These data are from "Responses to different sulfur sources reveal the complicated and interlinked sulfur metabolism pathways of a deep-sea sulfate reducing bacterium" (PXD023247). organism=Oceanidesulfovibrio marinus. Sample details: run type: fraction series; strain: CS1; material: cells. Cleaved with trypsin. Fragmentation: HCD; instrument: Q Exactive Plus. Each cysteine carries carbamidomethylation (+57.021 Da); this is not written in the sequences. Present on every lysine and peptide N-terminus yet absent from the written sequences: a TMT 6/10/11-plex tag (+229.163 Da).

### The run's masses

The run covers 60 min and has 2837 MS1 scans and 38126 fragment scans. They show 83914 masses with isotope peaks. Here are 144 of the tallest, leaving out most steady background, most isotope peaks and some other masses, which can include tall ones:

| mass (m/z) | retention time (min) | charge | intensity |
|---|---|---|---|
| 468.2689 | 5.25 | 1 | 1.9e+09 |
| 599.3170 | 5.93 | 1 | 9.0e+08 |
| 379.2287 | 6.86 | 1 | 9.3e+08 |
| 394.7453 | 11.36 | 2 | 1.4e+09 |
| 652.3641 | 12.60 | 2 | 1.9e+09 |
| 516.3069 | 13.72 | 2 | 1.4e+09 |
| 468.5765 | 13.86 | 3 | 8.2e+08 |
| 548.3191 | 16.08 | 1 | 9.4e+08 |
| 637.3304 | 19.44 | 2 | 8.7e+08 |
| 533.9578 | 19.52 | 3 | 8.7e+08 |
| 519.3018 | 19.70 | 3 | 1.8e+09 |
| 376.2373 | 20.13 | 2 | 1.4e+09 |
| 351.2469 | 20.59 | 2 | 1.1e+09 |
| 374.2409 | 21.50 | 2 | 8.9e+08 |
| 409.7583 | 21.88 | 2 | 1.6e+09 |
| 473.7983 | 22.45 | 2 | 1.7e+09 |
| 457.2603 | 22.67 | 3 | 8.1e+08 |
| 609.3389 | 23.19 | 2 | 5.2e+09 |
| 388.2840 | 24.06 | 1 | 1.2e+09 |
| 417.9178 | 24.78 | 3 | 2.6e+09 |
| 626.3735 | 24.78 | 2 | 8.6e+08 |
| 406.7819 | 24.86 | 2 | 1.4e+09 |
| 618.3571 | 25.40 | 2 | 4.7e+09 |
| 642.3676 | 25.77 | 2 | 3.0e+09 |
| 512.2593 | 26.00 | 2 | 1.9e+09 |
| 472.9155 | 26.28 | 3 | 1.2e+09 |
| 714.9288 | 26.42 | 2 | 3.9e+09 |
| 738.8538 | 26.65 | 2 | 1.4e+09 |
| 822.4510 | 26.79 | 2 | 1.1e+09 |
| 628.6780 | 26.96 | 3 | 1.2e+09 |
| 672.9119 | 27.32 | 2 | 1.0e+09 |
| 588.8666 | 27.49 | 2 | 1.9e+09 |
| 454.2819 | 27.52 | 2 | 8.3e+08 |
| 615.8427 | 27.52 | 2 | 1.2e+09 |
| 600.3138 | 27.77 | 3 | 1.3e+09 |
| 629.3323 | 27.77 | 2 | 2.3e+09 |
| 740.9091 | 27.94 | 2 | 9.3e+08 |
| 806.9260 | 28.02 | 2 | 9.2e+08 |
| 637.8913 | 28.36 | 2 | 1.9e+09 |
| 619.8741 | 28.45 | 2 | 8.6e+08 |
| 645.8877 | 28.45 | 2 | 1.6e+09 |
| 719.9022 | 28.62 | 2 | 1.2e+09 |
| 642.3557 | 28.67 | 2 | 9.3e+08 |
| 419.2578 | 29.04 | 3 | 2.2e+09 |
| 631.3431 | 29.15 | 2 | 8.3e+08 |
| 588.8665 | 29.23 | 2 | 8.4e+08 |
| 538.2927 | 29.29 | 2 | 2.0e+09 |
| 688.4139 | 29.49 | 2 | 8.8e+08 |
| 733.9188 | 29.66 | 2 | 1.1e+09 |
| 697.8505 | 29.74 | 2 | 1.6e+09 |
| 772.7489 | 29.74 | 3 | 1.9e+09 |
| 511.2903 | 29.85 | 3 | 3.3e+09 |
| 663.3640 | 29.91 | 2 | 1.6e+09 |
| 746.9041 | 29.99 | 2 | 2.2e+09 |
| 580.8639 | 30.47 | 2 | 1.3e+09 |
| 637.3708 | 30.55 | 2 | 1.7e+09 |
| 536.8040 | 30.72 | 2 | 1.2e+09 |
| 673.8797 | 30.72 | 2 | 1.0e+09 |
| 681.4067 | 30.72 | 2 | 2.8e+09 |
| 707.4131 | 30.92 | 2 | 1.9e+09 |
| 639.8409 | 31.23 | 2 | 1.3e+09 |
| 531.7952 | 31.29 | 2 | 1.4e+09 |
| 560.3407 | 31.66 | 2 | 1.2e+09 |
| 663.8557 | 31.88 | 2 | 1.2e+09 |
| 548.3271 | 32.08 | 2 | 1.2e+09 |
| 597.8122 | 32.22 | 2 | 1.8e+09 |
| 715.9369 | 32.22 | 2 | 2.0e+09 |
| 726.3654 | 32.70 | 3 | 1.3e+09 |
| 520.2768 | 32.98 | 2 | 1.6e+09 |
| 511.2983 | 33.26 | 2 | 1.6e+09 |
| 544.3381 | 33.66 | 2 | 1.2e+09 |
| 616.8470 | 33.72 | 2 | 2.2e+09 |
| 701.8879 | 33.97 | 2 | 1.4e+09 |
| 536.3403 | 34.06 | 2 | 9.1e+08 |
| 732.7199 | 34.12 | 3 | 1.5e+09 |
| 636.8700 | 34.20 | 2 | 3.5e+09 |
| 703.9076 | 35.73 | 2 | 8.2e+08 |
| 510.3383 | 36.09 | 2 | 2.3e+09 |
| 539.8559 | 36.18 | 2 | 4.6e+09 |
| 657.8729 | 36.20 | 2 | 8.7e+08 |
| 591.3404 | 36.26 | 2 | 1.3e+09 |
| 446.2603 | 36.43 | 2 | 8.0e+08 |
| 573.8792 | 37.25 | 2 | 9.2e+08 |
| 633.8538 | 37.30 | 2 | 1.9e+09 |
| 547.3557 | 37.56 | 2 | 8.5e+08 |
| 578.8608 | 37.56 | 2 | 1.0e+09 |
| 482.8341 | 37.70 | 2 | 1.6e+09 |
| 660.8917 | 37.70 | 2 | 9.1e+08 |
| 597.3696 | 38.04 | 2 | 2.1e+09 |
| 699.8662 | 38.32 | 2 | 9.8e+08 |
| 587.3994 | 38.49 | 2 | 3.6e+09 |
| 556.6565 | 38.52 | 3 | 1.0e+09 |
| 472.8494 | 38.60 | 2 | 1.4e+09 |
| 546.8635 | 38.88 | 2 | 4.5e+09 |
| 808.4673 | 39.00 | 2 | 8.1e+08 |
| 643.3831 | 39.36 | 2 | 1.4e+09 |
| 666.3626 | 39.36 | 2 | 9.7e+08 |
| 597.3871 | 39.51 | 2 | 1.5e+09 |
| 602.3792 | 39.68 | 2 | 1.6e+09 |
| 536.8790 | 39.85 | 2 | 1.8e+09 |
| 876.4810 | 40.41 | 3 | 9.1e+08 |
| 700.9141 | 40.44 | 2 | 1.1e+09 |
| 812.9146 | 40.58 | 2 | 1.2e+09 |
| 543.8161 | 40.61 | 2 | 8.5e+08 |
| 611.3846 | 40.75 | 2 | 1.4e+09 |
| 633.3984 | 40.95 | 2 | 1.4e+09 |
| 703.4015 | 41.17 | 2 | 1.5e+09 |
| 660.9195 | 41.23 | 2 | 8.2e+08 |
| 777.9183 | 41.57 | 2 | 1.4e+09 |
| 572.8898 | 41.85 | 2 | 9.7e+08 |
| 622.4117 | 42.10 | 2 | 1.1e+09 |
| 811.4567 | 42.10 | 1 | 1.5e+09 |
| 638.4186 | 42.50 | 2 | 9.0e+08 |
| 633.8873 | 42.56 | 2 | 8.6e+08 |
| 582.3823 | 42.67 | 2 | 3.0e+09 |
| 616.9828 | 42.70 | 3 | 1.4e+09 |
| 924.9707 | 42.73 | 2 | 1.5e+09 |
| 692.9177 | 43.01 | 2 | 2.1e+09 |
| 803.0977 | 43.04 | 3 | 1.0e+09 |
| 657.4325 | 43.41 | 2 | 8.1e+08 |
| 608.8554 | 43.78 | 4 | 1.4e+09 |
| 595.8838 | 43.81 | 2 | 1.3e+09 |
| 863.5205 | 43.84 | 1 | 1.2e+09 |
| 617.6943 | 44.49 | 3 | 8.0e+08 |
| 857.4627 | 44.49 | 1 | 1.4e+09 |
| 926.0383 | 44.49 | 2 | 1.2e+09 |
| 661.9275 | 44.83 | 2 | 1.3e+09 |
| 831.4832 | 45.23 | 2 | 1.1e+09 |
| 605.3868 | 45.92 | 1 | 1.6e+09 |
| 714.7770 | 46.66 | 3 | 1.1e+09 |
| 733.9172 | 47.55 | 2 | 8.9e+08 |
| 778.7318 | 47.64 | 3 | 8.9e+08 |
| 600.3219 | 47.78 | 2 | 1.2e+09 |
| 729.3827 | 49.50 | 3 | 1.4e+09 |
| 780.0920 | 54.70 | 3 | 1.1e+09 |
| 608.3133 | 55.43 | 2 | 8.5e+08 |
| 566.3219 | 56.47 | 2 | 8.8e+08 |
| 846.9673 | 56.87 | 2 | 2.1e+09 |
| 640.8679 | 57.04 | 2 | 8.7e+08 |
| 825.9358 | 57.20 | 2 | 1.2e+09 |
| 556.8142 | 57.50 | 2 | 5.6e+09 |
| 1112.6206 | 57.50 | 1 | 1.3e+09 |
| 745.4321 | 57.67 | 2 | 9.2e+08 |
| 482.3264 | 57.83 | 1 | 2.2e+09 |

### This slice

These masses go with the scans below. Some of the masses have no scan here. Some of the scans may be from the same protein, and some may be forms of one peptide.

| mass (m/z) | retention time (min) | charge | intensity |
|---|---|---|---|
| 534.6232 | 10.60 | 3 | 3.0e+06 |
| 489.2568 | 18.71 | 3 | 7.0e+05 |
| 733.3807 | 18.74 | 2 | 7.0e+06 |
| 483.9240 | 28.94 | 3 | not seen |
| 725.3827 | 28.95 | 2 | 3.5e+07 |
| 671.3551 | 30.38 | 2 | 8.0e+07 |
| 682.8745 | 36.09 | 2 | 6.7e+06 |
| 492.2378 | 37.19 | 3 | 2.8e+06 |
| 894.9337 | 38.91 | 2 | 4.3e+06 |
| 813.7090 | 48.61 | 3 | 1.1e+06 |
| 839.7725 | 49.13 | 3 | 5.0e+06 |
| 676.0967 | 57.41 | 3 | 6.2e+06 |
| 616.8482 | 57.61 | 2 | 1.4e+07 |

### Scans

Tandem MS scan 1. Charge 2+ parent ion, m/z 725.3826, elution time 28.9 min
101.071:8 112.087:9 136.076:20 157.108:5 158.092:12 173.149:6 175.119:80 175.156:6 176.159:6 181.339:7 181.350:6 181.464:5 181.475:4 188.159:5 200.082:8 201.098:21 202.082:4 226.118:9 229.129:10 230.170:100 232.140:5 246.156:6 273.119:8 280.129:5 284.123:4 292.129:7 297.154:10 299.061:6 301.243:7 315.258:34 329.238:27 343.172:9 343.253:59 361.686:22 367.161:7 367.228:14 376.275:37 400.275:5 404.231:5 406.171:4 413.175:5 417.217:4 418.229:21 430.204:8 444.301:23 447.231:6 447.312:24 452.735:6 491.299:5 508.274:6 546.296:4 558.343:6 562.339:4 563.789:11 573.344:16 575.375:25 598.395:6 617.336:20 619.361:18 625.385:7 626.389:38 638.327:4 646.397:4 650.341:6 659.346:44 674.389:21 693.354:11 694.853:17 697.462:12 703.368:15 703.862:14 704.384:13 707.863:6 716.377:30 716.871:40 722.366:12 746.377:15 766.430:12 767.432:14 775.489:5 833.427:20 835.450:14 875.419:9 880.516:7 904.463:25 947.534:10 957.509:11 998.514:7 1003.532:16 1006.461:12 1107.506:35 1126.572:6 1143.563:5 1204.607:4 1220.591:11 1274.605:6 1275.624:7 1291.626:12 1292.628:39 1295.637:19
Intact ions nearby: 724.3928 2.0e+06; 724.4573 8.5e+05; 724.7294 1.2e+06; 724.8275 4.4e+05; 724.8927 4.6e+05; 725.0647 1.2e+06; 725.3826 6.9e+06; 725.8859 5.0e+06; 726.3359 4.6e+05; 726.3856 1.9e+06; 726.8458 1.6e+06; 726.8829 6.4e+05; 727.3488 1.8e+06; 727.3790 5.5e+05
Best hit: LTMEEAVSNAR 99%
Protein: SGNH hydrolase-type esterase domain-containing protein (E8L03_08390, A0ABX6NFY7)
Assigned peaks: 112.087 imm R-NH3, 157.108 y1-H2O+, 158.092 y1-NH3+, 175.119 y1+, 229.129 y2-NH3+, 230.170 tag ion, 246.156 y2+, 273.119 int(SNA), 315.258 a1+, 343.172 y3-NH3+, 343.253 b1+, 430.204 y4-NH3+, 444.301 b2+, 447.231 y4+, 546.296 y5+, 617.336 y6+, 704.384 b4+, 716.377 prec-H2O++, 716.871 prec-NH3++, 746.377 y7+, 833.427 b5+, 875.419 y8+, 904.463 b6+, 1003.532 b7+, 1006.461 y9+, 1107.506 y10+, 1204.607 b9+

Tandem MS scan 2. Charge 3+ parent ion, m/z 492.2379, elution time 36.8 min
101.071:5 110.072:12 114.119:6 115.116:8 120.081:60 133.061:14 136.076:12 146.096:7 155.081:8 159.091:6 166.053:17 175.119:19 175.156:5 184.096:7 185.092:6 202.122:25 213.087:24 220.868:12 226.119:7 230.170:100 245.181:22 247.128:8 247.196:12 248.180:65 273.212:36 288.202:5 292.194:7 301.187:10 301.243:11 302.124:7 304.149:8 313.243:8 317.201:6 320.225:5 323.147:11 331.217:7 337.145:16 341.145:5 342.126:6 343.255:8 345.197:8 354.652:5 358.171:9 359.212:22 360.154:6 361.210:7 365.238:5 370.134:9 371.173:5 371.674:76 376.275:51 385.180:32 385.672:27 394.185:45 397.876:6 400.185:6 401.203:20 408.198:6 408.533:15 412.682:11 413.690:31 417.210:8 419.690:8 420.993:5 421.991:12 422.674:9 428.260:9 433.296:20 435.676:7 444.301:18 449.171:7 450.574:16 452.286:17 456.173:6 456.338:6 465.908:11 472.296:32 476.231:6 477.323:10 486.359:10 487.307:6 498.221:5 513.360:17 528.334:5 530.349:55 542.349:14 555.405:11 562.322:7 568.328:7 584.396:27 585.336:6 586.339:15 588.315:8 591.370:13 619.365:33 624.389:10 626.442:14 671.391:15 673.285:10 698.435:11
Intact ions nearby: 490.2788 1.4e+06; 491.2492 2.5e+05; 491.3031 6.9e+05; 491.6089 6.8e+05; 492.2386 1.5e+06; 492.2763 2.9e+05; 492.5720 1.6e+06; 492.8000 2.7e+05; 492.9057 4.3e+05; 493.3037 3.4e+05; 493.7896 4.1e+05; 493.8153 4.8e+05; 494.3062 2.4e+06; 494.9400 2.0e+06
Best hit: none found

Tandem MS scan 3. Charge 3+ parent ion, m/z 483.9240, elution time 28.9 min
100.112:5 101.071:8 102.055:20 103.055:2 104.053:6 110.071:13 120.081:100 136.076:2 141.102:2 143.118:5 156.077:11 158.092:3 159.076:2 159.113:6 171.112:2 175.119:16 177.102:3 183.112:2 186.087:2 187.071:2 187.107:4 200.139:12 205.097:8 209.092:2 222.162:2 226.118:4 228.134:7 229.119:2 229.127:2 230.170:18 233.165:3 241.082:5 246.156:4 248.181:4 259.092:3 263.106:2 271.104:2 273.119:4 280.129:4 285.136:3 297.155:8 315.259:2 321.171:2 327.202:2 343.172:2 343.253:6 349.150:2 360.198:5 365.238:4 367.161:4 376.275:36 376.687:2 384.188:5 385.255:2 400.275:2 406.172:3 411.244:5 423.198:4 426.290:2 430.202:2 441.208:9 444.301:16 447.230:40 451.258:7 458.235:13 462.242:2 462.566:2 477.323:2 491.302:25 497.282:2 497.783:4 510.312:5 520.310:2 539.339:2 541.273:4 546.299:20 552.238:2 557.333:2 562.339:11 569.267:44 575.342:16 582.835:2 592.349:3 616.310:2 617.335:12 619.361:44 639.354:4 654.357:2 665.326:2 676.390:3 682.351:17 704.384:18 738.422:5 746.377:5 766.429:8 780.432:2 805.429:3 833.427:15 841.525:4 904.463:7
Same neutral mass as scan 1, at another charge and at about the same time. Shared peaks include that scan's b5+, b6+, y1+, y2+, y4+, y5+, y6+ and y7+.
Best hit: LTMEEAVSNAR 99%
Protein: SGNH hydrolase-type esterase domain-containing protein (E8L03_08390, A0ABX6NFY7)
Assigned peaks: 102.055 imm E, 104.053 imm M, 158.092 y1-NH3+, 175.119 y1+, 229.127 y2-NH3+, 230.170 tag ion, 246.156 y2+, 273.119 int(SNA), 315.259 a1+, 343.172 y3-NH3+, 343.253 b1+, 360.198 y3+, 426.290 b2-H2O+, 430.202 y4-NH3+, 444.301 b2+, 447.230 y4+, 546.299 y5+, 557.333 b3-H2O+, 575.342 b3+, 617.335 y6+, 676.390 a4+, 704.384 b4+, 746.377 y7+, 805.429 a5+, 833.427 b5+, 904.463 b6+

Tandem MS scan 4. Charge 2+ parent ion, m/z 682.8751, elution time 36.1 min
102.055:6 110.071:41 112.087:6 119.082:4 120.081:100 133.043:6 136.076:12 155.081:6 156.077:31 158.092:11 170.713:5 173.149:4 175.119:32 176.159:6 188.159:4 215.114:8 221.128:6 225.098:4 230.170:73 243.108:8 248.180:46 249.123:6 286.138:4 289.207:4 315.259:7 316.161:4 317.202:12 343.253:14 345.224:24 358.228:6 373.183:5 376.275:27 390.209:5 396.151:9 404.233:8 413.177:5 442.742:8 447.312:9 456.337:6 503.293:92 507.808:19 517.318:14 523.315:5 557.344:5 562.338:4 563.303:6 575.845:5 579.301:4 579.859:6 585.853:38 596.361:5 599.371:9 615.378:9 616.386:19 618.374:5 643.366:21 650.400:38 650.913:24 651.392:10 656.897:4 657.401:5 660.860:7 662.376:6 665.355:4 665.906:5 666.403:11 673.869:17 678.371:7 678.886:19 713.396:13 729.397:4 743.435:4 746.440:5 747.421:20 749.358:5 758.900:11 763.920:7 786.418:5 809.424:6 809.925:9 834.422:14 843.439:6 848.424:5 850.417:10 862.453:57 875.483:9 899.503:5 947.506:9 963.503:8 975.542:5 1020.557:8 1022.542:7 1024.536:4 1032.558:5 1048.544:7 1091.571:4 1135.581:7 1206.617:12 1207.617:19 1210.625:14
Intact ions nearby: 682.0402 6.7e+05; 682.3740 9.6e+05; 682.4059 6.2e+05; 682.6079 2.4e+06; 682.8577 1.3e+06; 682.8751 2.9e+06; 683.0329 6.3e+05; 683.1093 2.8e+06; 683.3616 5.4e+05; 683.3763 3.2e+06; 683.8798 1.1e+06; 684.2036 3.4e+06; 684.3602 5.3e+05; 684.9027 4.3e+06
Best hit: SSLVMDLGTGR 99%
Protein: D-alanyl-D-alanine carboxypeptidase (DQK91_17380, A0A6P1ZC24)
Assigned peaks: 112.087 imm R-NH3, 158.092 y1-NH3+, 175.119 y1+, 215.114 y2-NH3+, 230.170 tag ion, 286.138 int(DLG), 289.207 a1+, 316.161 y3-NH3+, 317.202 b1+, 373.183 y4-NH3+, 390.209 y4+, 404.233 b2+, 503.293 y5+, 517.318 b3+, 616.386 b4+, 673.869 prec-H2O++, 747.421 b5+, 749.358 y7+, 848.424 y8+, 862.453 b6+, 975.542 b7+, 1032.558 b8+, 1048.544 y10+

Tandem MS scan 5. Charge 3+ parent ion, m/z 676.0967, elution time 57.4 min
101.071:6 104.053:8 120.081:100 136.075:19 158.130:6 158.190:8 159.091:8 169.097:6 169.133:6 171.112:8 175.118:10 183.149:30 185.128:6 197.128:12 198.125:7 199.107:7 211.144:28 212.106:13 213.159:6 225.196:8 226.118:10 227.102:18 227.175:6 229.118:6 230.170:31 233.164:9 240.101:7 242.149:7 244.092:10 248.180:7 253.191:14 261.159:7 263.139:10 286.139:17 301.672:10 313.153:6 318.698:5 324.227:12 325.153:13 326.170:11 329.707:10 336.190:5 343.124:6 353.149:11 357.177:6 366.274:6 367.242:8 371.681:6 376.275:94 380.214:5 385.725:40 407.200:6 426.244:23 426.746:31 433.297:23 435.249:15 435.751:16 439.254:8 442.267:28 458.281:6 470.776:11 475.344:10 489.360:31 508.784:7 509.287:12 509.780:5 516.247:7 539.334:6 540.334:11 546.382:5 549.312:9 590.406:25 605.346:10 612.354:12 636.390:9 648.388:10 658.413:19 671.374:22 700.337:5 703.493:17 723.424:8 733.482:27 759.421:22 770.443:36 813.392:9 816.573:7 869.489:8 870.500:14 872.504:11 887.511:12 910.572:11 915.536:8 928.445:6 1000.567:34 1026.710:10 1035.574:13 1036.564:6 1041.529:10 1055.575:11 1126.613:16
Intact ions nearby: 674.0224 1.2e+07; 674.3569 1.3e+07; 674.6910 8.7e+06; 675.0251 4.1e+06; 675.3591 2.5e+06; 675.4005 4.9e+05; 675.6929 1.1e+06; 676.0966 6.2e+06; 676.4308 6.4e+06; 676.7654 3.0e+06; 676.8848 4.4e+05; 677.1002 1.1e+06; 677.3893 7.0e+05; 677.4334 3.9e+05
Best hit: VGPEFLQPLLLTLK 99%
Protein: Molybdenum transport system permease (modB, A0A6P1ZJ66)
Assigned peaks: 101.071 imm Q, 120.081 imm F, 230.170 tag ion, 324.227 int(PLL), 376.275 y1+, 489.360 y2+, 590.406 y3+, 612.354 b4+, 703.493 y4+, 759.421 b5+, 816.573 y5+, 872.504 b6+, 1000.567 b7+, 1026.710 y7+

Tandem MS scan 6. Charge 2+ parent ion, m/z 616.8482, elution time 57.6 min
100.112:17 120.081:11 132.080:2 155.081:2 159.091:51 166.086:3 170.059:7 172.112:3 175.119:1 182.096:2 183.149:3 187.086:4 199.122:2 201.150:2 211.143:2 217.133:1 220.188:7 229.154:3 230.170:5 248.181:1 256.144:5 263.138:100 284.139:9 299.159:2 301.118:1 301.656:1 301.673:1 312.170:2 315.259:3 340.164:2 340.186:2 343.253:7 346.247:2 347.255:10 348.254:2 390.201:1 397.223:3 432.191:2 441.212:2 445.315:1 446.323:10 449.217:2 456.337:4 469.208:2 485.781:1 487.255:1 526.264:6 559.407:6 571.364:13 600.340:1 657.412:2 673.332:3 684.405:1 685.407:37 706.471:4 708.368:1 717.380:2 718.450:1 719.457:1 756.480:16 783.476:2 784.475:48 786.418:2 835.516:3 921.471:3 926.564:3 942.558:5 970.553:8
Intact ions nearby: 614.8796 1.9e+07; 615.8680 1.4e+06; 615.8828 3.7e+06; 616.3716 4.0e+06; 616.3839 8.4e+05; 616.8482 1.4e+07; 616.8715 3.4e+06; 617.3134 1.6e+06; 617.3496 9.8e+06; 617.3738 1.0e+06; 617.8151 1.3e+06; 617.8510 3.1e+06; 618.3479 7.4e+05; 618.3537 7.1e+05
Best hit: IIDNVWPF 99%
Protein: Flagellar L-ring protein (flgH, A0A6P1ZK49)
Assigned peaks: 120.081 imm F, 159.091 imm W, 166.086 y1+, 230.170 tag ion, 256.144 int(WP-CO), 263.138 y2+, 284.139 int(WP), 315.259 a1+, 343.253 b1+, 449.217 y3+, 456.337 b2+, 571.364 b3+, 657.412 a4+, 685.407 b4+, 756.480 a5+, 784.475 b5+, 942.558 a6+, 970.553 b6+

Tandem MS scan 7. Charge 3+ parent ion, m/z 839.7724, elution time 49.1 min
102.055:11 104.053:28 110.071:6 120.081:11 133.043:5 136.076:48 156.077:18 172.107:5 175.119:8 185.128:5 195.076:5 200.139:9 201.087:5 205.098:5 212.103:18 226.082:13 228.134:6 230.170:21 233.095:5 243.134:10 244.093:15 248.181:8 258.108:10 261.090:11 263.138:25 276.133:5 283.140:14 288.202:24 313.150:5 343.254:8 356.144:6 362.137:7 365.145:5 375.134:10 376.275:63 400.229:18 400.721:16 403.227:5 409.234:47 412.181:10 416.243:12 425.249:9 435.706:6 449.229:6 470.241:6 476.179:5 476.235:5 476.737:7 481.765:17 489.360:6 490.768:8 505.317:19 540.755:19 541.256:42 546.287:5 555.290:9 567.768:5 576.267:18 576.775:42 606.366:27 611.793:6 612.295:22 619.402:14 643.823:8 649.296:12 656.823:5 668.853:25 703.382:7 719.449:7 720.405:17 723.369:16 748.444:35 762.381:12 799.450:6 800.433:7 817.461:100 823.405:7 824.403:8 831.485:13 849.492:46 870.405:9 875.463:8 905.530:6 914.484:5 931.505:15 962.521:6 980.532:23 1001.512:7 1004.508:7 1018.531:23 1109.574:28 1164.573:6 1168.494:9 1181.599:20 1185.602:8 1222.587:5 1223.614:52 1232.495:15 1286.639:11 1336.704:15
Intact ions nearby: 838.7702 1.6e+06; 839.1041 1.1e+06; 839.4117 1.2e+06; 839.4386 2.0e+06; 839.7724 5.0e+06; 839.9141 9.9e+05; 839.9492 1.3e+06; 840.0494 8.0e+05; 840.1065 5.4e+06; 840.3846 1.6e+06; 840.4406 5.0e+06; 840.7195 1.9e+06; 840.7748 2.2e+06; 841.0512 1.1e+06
Best hit: LYLETMENIYSNPNTEK 99%
Protein: Protein HflK (hflK, A0A6P1ZMT4)
Assigned peaks: 102.055 imm E, 104.053 imm M, 136.076 imm Y, 200.139 int(NI-CO), 212.103 int(NP), 226.082 int(EN-H2O), 228.134 int(NI), 230.170 tag ion, 233.095 int(TM), 243.134 int(LE), 244.093 int(EN), 261.090 int(ME), 313.150 int(PNT), 343.254 b1+, 362.137 int(ETM), 365.145 int(YSN), 375.134 int(MEN), 376.275 y1+, 400.229 y5-H2O++, 400.721 y5-NH3++, 409.234 y5++, 476.179 int(TMEN), 505.317 y2+, 606.366 y3+, 619.402 b3+, 703.382 y4-NH3+, 720.405 y4+, 748.444 b4+, 799.450 y5-H2O+, 800.433 y5-NH3+, 817.461 y5+, 831.485 b5-H2O+, 849.492 b5+, 914.484 y6-NH3+, 931.505 y6+, 962.521 b6-H2O+, 980.532 b6+, 1001.512 y7-NH3+, 1018.531 y7+, 1109.574 b7+, 1164.573 y8-NH3+, 1181.599 y8+, 1223.614 b8+, 1336.704 b9+
Apparently also in the isolation window: TNMFM[+15.9949]CSDPGQELIMDDLR (3+, m/z 840.05): 175.119 y1+, 288.202 y2+, 403.227 y3+, 649.296 y5+, 723.369 b4+, 762.381 y6+, 870.405 b5+, 875.463 y7+, 1004.508 y8+, 1232.495 b8+, 1286.639 y11+

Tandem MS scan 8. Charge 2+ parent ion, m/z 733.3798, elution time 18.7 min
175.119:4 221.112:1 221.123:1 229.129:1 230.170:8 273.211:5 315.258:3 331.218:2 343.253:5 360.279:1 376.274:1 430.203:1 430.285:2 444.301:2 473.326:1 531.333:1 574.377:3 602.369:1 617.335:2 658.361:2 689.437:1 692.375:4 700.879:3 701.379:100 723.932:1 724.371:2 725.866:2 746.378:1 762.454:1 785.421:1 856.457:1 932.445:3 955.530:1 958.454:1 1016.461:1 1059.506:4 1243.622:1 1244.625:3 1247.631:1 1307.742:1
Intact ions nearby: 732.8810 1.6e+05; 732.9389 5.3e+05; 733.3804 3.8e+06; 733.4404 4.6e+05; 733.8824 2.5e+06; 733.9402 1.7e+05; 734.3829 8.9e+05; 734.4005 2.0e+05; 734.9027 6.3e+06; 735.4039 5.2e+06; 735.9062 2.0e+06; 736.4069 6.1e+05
Compared with scan 1, this peptide measures about 15.99 Da heavier. The peaks in common include that scan's b1+, b2+, y1+, y6+ and y7+.
Best hit: LTM[+15.9949]EEAVSNAR 90%
Protein: SGNH hydrolase-type esterase domain-containing protein (E8L03_08390, A0ABX6NFY7)
Assigned peaks: 175.119 y1+, 229.129 y2-NH3+, 230.170 tag ion, 315.258 a1+, 343.253 b1+, 430.203 y4-NH3+, 444.301 b2+, 617.335 y6+, 701.379 prec-CH4SO++, 724.371 prec-H2O++, 746.378 y7+, 785.421 b5-CH4SO+, 856.457 b6-CH4SO+, 955.530 b7-CH4SO+, 958.454 y9-CH4SO+, 1059.506 y10-CH4SO+

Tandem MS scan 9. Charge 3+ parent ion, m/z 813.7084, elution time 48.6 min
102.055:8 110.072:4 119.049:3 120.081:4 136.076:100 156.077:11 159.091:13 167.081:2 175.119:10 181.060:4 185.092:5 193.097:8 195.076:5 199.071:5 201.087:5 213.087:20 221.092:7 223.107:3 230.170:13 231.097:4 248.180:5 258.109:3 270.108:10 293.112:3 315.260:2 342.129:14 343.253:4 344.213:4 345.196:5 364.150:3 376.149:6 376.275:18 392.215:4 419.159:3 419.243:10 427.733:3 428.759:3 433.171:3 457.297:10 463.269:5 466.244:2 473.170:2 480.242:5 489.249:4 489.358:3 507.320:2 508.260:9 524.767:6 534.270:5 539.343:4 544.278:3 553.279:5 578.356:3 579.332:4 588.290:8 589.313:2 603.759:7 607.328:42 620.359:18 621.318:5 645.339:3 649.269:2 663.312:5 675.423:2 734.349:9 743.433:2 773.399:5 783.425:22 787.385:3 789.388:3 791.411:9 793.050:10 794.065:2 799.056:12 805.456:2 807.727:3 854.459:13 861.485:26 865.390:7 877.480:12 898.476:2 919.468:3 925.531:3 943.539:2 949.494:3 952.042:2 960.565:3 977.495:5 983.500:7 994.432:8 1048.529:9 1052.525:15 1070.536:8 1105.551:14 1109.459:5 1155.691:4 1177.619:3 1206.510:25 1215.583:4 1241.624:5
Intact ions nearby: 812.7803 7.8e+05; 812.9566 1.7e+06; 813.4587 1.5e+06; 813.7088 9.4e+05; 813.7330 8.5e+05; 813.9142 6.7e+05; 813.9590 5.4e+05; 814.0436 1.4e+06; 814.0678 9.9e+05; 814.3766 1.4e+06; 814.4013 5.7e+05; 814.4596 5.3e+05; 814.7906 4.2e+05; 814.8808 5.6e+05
Best hit: NIYYAESYPDEMAEDMLR 99%
Protein: Cytidine deaminase (DQK91_14840, A0A6P1ZHK3)
Assigned peaks: 102.055 imm E, 136.076 imm Y, 175.119 y1+, 230.170 tag ion, 342.129 int(PDE), 344.213 b1+, 364.150 int(YAE), 376.149 int(YPD), 419.243 y3+, 457.297 b2+, 473.170 int(PDEM), 534.270 y4+, 603.759 y10++, 620.359 b3+, 663.312 y5+, 734.349 y6+, 783.425 b4+, 854.459 b5+, 865.390 y7+, 983.500 b6+, 994.432 y8+, 1052.525 b7-H2O+, 1070.536 b7+, 1109.459 y9+, 1206.510 y10+, 1215.583 b8-H2O+

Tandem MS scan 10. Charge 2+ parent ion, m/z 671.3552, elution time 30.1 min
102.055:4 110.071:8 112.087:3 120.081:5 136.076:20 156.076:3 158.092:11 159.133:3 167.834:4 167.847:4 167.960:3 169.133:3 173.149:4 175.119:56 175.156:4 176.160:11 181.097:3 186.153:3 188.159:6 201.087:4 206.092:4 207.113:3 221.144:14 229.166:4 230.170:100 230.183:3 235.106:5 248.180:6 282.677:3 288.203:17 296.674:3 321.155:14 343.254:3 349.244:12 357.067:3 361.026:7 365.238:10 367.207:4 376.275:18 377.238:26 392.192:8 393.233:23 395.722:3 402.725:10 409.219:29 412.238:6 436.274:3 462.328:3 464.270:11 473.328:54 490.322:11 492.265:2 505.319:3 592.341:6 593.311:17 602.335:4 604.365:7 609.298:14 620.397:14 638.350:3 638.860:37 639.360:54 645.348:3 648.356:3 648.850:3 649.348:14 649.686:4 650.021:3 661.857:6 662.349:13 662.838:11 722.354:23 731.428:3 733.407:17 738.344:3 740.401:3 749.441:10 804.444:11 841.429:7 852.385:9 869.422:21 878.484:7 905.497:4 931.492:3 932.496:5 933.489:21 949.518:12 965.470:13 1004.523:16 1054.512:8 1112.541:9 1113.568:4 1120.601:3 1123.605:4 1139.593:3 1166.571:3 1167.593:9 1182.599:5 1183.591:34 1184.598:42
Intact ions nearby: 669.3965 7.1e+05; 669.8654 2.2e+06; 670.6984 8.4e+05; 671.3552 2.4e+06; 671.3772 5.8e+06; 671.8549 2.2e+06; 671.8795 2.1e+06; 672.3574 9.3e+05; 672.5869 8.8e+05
Best hit: FINEAEAYR 99%
Protein: Protein HflK (hflK, A0A6P1ZMT4)
Assigned peaks: 102.055 imm E, 112.087 imm R-NH3, 120.081 imm F, 136.076 imm Y, 158.092 y1-NH3+, 175.119 y1+, 230.170 tag ion, 321.155 y2-NH3+, 349.244 a1+, 377.238 b1+, 392.192 y3-NH3+, 409.219 y3+, 462.328 a2+, 490.322 b2+, 604.365 b3+, 609.298 y5+, 662.349 prec-H2O++, 662.838 prec-NH3++, 733.407 b4+, 738.344 y6+, 804.444 b5+, 852.385 y7+, 905.497 a6+, 933.489 b6+, 965.470 y8+, 1004.523 b7+, 1139.593 a8+, 1167.593 b8+

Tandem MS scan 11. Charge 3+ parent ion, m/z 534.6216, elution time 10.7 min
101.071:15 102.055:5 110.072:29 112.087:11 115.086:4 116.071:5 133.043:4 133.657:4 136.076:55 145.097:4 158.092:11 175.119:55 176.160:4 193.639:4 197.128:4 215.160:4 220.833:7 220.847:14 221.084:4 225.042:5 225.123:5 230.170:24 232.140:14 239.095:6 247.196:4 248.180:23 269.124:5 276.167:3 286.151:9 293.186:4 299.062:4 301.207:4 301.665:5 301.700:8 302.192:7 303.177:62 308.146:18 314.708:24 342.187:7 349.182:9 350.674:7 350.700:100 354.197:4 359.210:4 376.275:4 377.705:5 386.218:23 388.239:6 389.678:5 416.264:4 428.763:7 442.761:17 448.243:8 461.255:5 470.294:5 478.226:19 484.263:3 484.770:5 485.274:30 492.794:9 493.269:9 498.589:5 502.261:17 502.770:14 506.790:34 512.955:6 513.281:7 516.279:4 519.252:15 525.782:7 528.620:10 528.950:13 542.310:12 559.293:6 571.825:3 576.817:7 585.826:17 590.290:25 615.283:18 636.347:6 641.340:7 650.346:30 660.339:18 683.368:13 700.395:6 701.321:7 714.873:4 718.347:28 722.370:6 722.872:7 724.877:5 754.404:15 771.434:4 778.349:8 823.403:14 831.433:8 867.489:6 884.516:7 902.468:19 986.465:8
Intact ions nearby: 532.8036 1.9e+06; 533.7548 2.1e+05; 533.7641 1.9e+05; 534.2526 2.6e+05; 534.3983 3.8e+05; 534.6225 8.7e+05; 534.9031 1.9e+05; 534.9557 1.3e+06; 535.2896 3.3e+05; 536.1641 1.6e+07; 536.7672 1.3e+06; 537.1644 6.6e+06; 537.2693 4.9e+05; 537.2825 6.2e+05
Best hit: RAQDALQASEQR 99%
Protein: histidine kinase (E8L03_16570, A0ABX6NIN4)
Assigned peaks: 101.071 imm Q, 102.055 imm E, 112.087 imm R-NH3, 158.092 y1-NH3+, 175.119 y1+, 193.639 b1++, 230.170 tag ion, 286.151 y2-NH3+, 293.186 b3++, 303.177 y2+, 342.187 b4-NH3++, 350.674 y6-H2O++, 350.700 b4++, 377.705 b5-NH3++, 386.218 b5++, 442.761 b6++, 506.790 b7++, 519.252 y4+, 528.620 prec-H2O+++, 528.950 prec-NH3+++, 542.310 b8++, 576.817 b9-H2O++, 585.826 b9++, 590.290 y5+, 641.340 b10-H2O++, 650.346 b10++, 683.368 b4-NH3+, 700.395 b4+, 701.321 y6-NH3+, 718.347 y6+, 754.404 b5-NH3+, 771.434 b5+, 831.433 y7+, 867.489 b6-NH3+, 884.516 b6+, 902.468 y8+

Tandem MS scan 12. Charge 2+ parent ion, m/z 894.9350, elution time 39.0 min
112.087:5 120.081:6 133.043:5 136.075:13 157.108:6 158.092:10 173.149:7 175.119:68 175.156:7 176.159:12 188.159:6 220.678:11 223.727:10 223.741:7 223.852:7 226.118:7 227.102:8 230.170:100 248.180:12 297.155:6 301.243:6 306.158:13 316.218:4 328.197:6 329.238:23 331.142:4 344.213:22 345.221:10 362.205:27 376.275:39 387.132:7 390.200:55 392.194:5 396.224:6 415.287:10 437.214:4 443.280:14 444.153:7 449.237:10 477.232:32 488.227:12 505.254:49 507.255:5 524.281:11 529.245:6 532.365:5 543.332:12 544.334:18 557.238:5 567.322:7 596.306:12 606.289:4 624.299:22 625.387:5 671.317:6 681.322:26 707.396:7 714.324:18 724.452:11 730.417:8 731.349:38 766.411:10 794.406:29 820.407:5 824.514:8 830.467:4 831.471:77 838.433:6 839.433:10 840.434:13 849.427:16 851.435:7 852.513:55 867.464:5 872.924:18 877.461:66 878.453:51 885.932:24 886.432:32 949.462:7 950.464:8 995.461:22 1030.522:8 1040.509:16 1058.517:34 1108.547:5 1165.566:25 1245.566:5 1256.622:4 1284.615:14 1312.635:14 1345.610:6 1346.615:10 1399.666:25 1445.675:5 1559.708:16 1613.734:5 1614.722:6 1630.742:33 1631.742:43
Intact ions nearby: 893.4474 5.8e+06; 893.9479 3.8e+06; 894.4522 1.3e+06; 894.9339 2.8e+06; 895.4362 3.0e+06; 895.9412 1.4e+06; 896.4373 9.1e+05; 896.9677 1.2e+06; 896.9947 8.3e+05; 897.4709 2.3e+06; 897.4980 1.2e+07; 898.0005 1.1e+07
Best hit: CSFGLTYPECGLR 99%
Protein: Taurine--pyruvate aminotransferase (DQK91_07535, A0A6P1ZJ40)
Assigned peaks: 112.087 imm R-NH3, 120.081 imm F, 133.043 imm C(cam), 136.075 imm Y, 157.108 y1-H2O+, 158.092 y1-NH3+, 175.119 y1+, 227.102 int(PE), 230.170 tag ion, 328.197 y3-NH3+, 331.142 int(CGL), 345.221 y3+, 362.205 a1+, 387.132 int(PEC), 390.200 b1+, 444.153 int(PECG), 449.237 a2+, 477.232 b2+, 488.227 y4-NH3+, 505.254 y4+, 557.238 int(PECGL), 596.306 a3+, 606.289 b3-H2O+, 624.299 b3+, 681.322 b4+, 714.324 y6-NH3+, 731.349 y6+, 766.411 a5+, 794.406 b5+, 885.932 prec-H2O++, 886.432 prec-H2O++ 13C, 995.461 y8+, 1030.522 a7+, 1040.509 b7-H2O+, 1058.517 b7+, 1108.547 y9+, 1165.566 y10+, 1256.622 a9+, 1284.615 b9+, 1312.635 y11+, 1399.666 y12+

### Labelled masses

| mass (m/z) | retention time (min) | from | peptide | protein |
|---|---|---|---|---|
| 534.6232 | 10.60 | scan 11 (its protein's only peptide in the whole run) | RAQDALQASEQR | histidine kinase (A0ABX6NIN4) (rests on one peptide) |
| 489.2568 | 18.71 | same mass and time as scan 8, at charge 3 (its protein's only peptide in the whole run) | LTM[+15.9949]EEAVSNAR | SGNH hydrolase-type esterase domain-containing protein (A0ABX6NFY7) (rests on one peptide) |
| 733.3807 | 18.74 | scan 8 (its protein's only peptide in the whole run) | LTM[+15.9949]EEAVSNAR | SGNH hydrolase-type esterase domain-containing protein (A0ABX6NFY7) (rests on one peptide) |
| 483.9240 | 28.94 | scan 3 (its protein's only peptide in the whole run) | LTMEEAVSNAR | SGNH hydrolase-type esterase domain-containing protein (A0ABX6NFY7) (rests on one peptide) |
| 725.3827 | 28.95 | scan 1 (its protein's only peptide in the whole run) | LTMEEAVSNAR | SGNH hydrolase-type esterase domain-containing protein (A0ABX6NFY7) (rests on one peptide) |
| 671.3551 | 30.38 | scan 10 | FINEAEAYR | hflK |
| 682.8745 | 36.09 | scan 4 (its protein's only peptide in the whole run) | SSLVMDLGTGR | D-alanyl-D-alanine carboxypeptidase (A0A6P1ZC24) (rests on one peptide) |
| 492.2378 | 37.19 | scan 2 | unlabelled | - |
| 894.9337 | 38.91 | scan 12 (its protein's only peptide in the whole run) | CSFGLTYPECGLR | Taurine--pyruvate aminotransferase (A0A6P1ZJ40) (rests on one peptide) |
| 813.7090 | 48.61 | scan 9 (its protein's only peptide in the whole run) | NIYYAESYPDEMAEDMLR | Cytidine deaminase (A0A6P1ZHK3) (rests on one peptide) |
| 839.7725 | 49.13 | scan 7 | LYLETMENIYSNPNTEK | hflK |
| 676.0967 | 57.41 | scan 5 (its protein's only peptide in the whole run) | VGPEFLQPLLLTLK | modB (rests on one peptide) |
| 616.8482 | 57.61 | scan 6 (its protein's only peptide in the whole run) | IIDNVWPF | flgH (rests on one peptide) |

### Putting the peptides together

- Scans 7 and 10: 2 peptides of Protein HflK (hflK, A0A6P1ZMT4). These scans cover residues 244-252 and 306-322 of its 364 residues.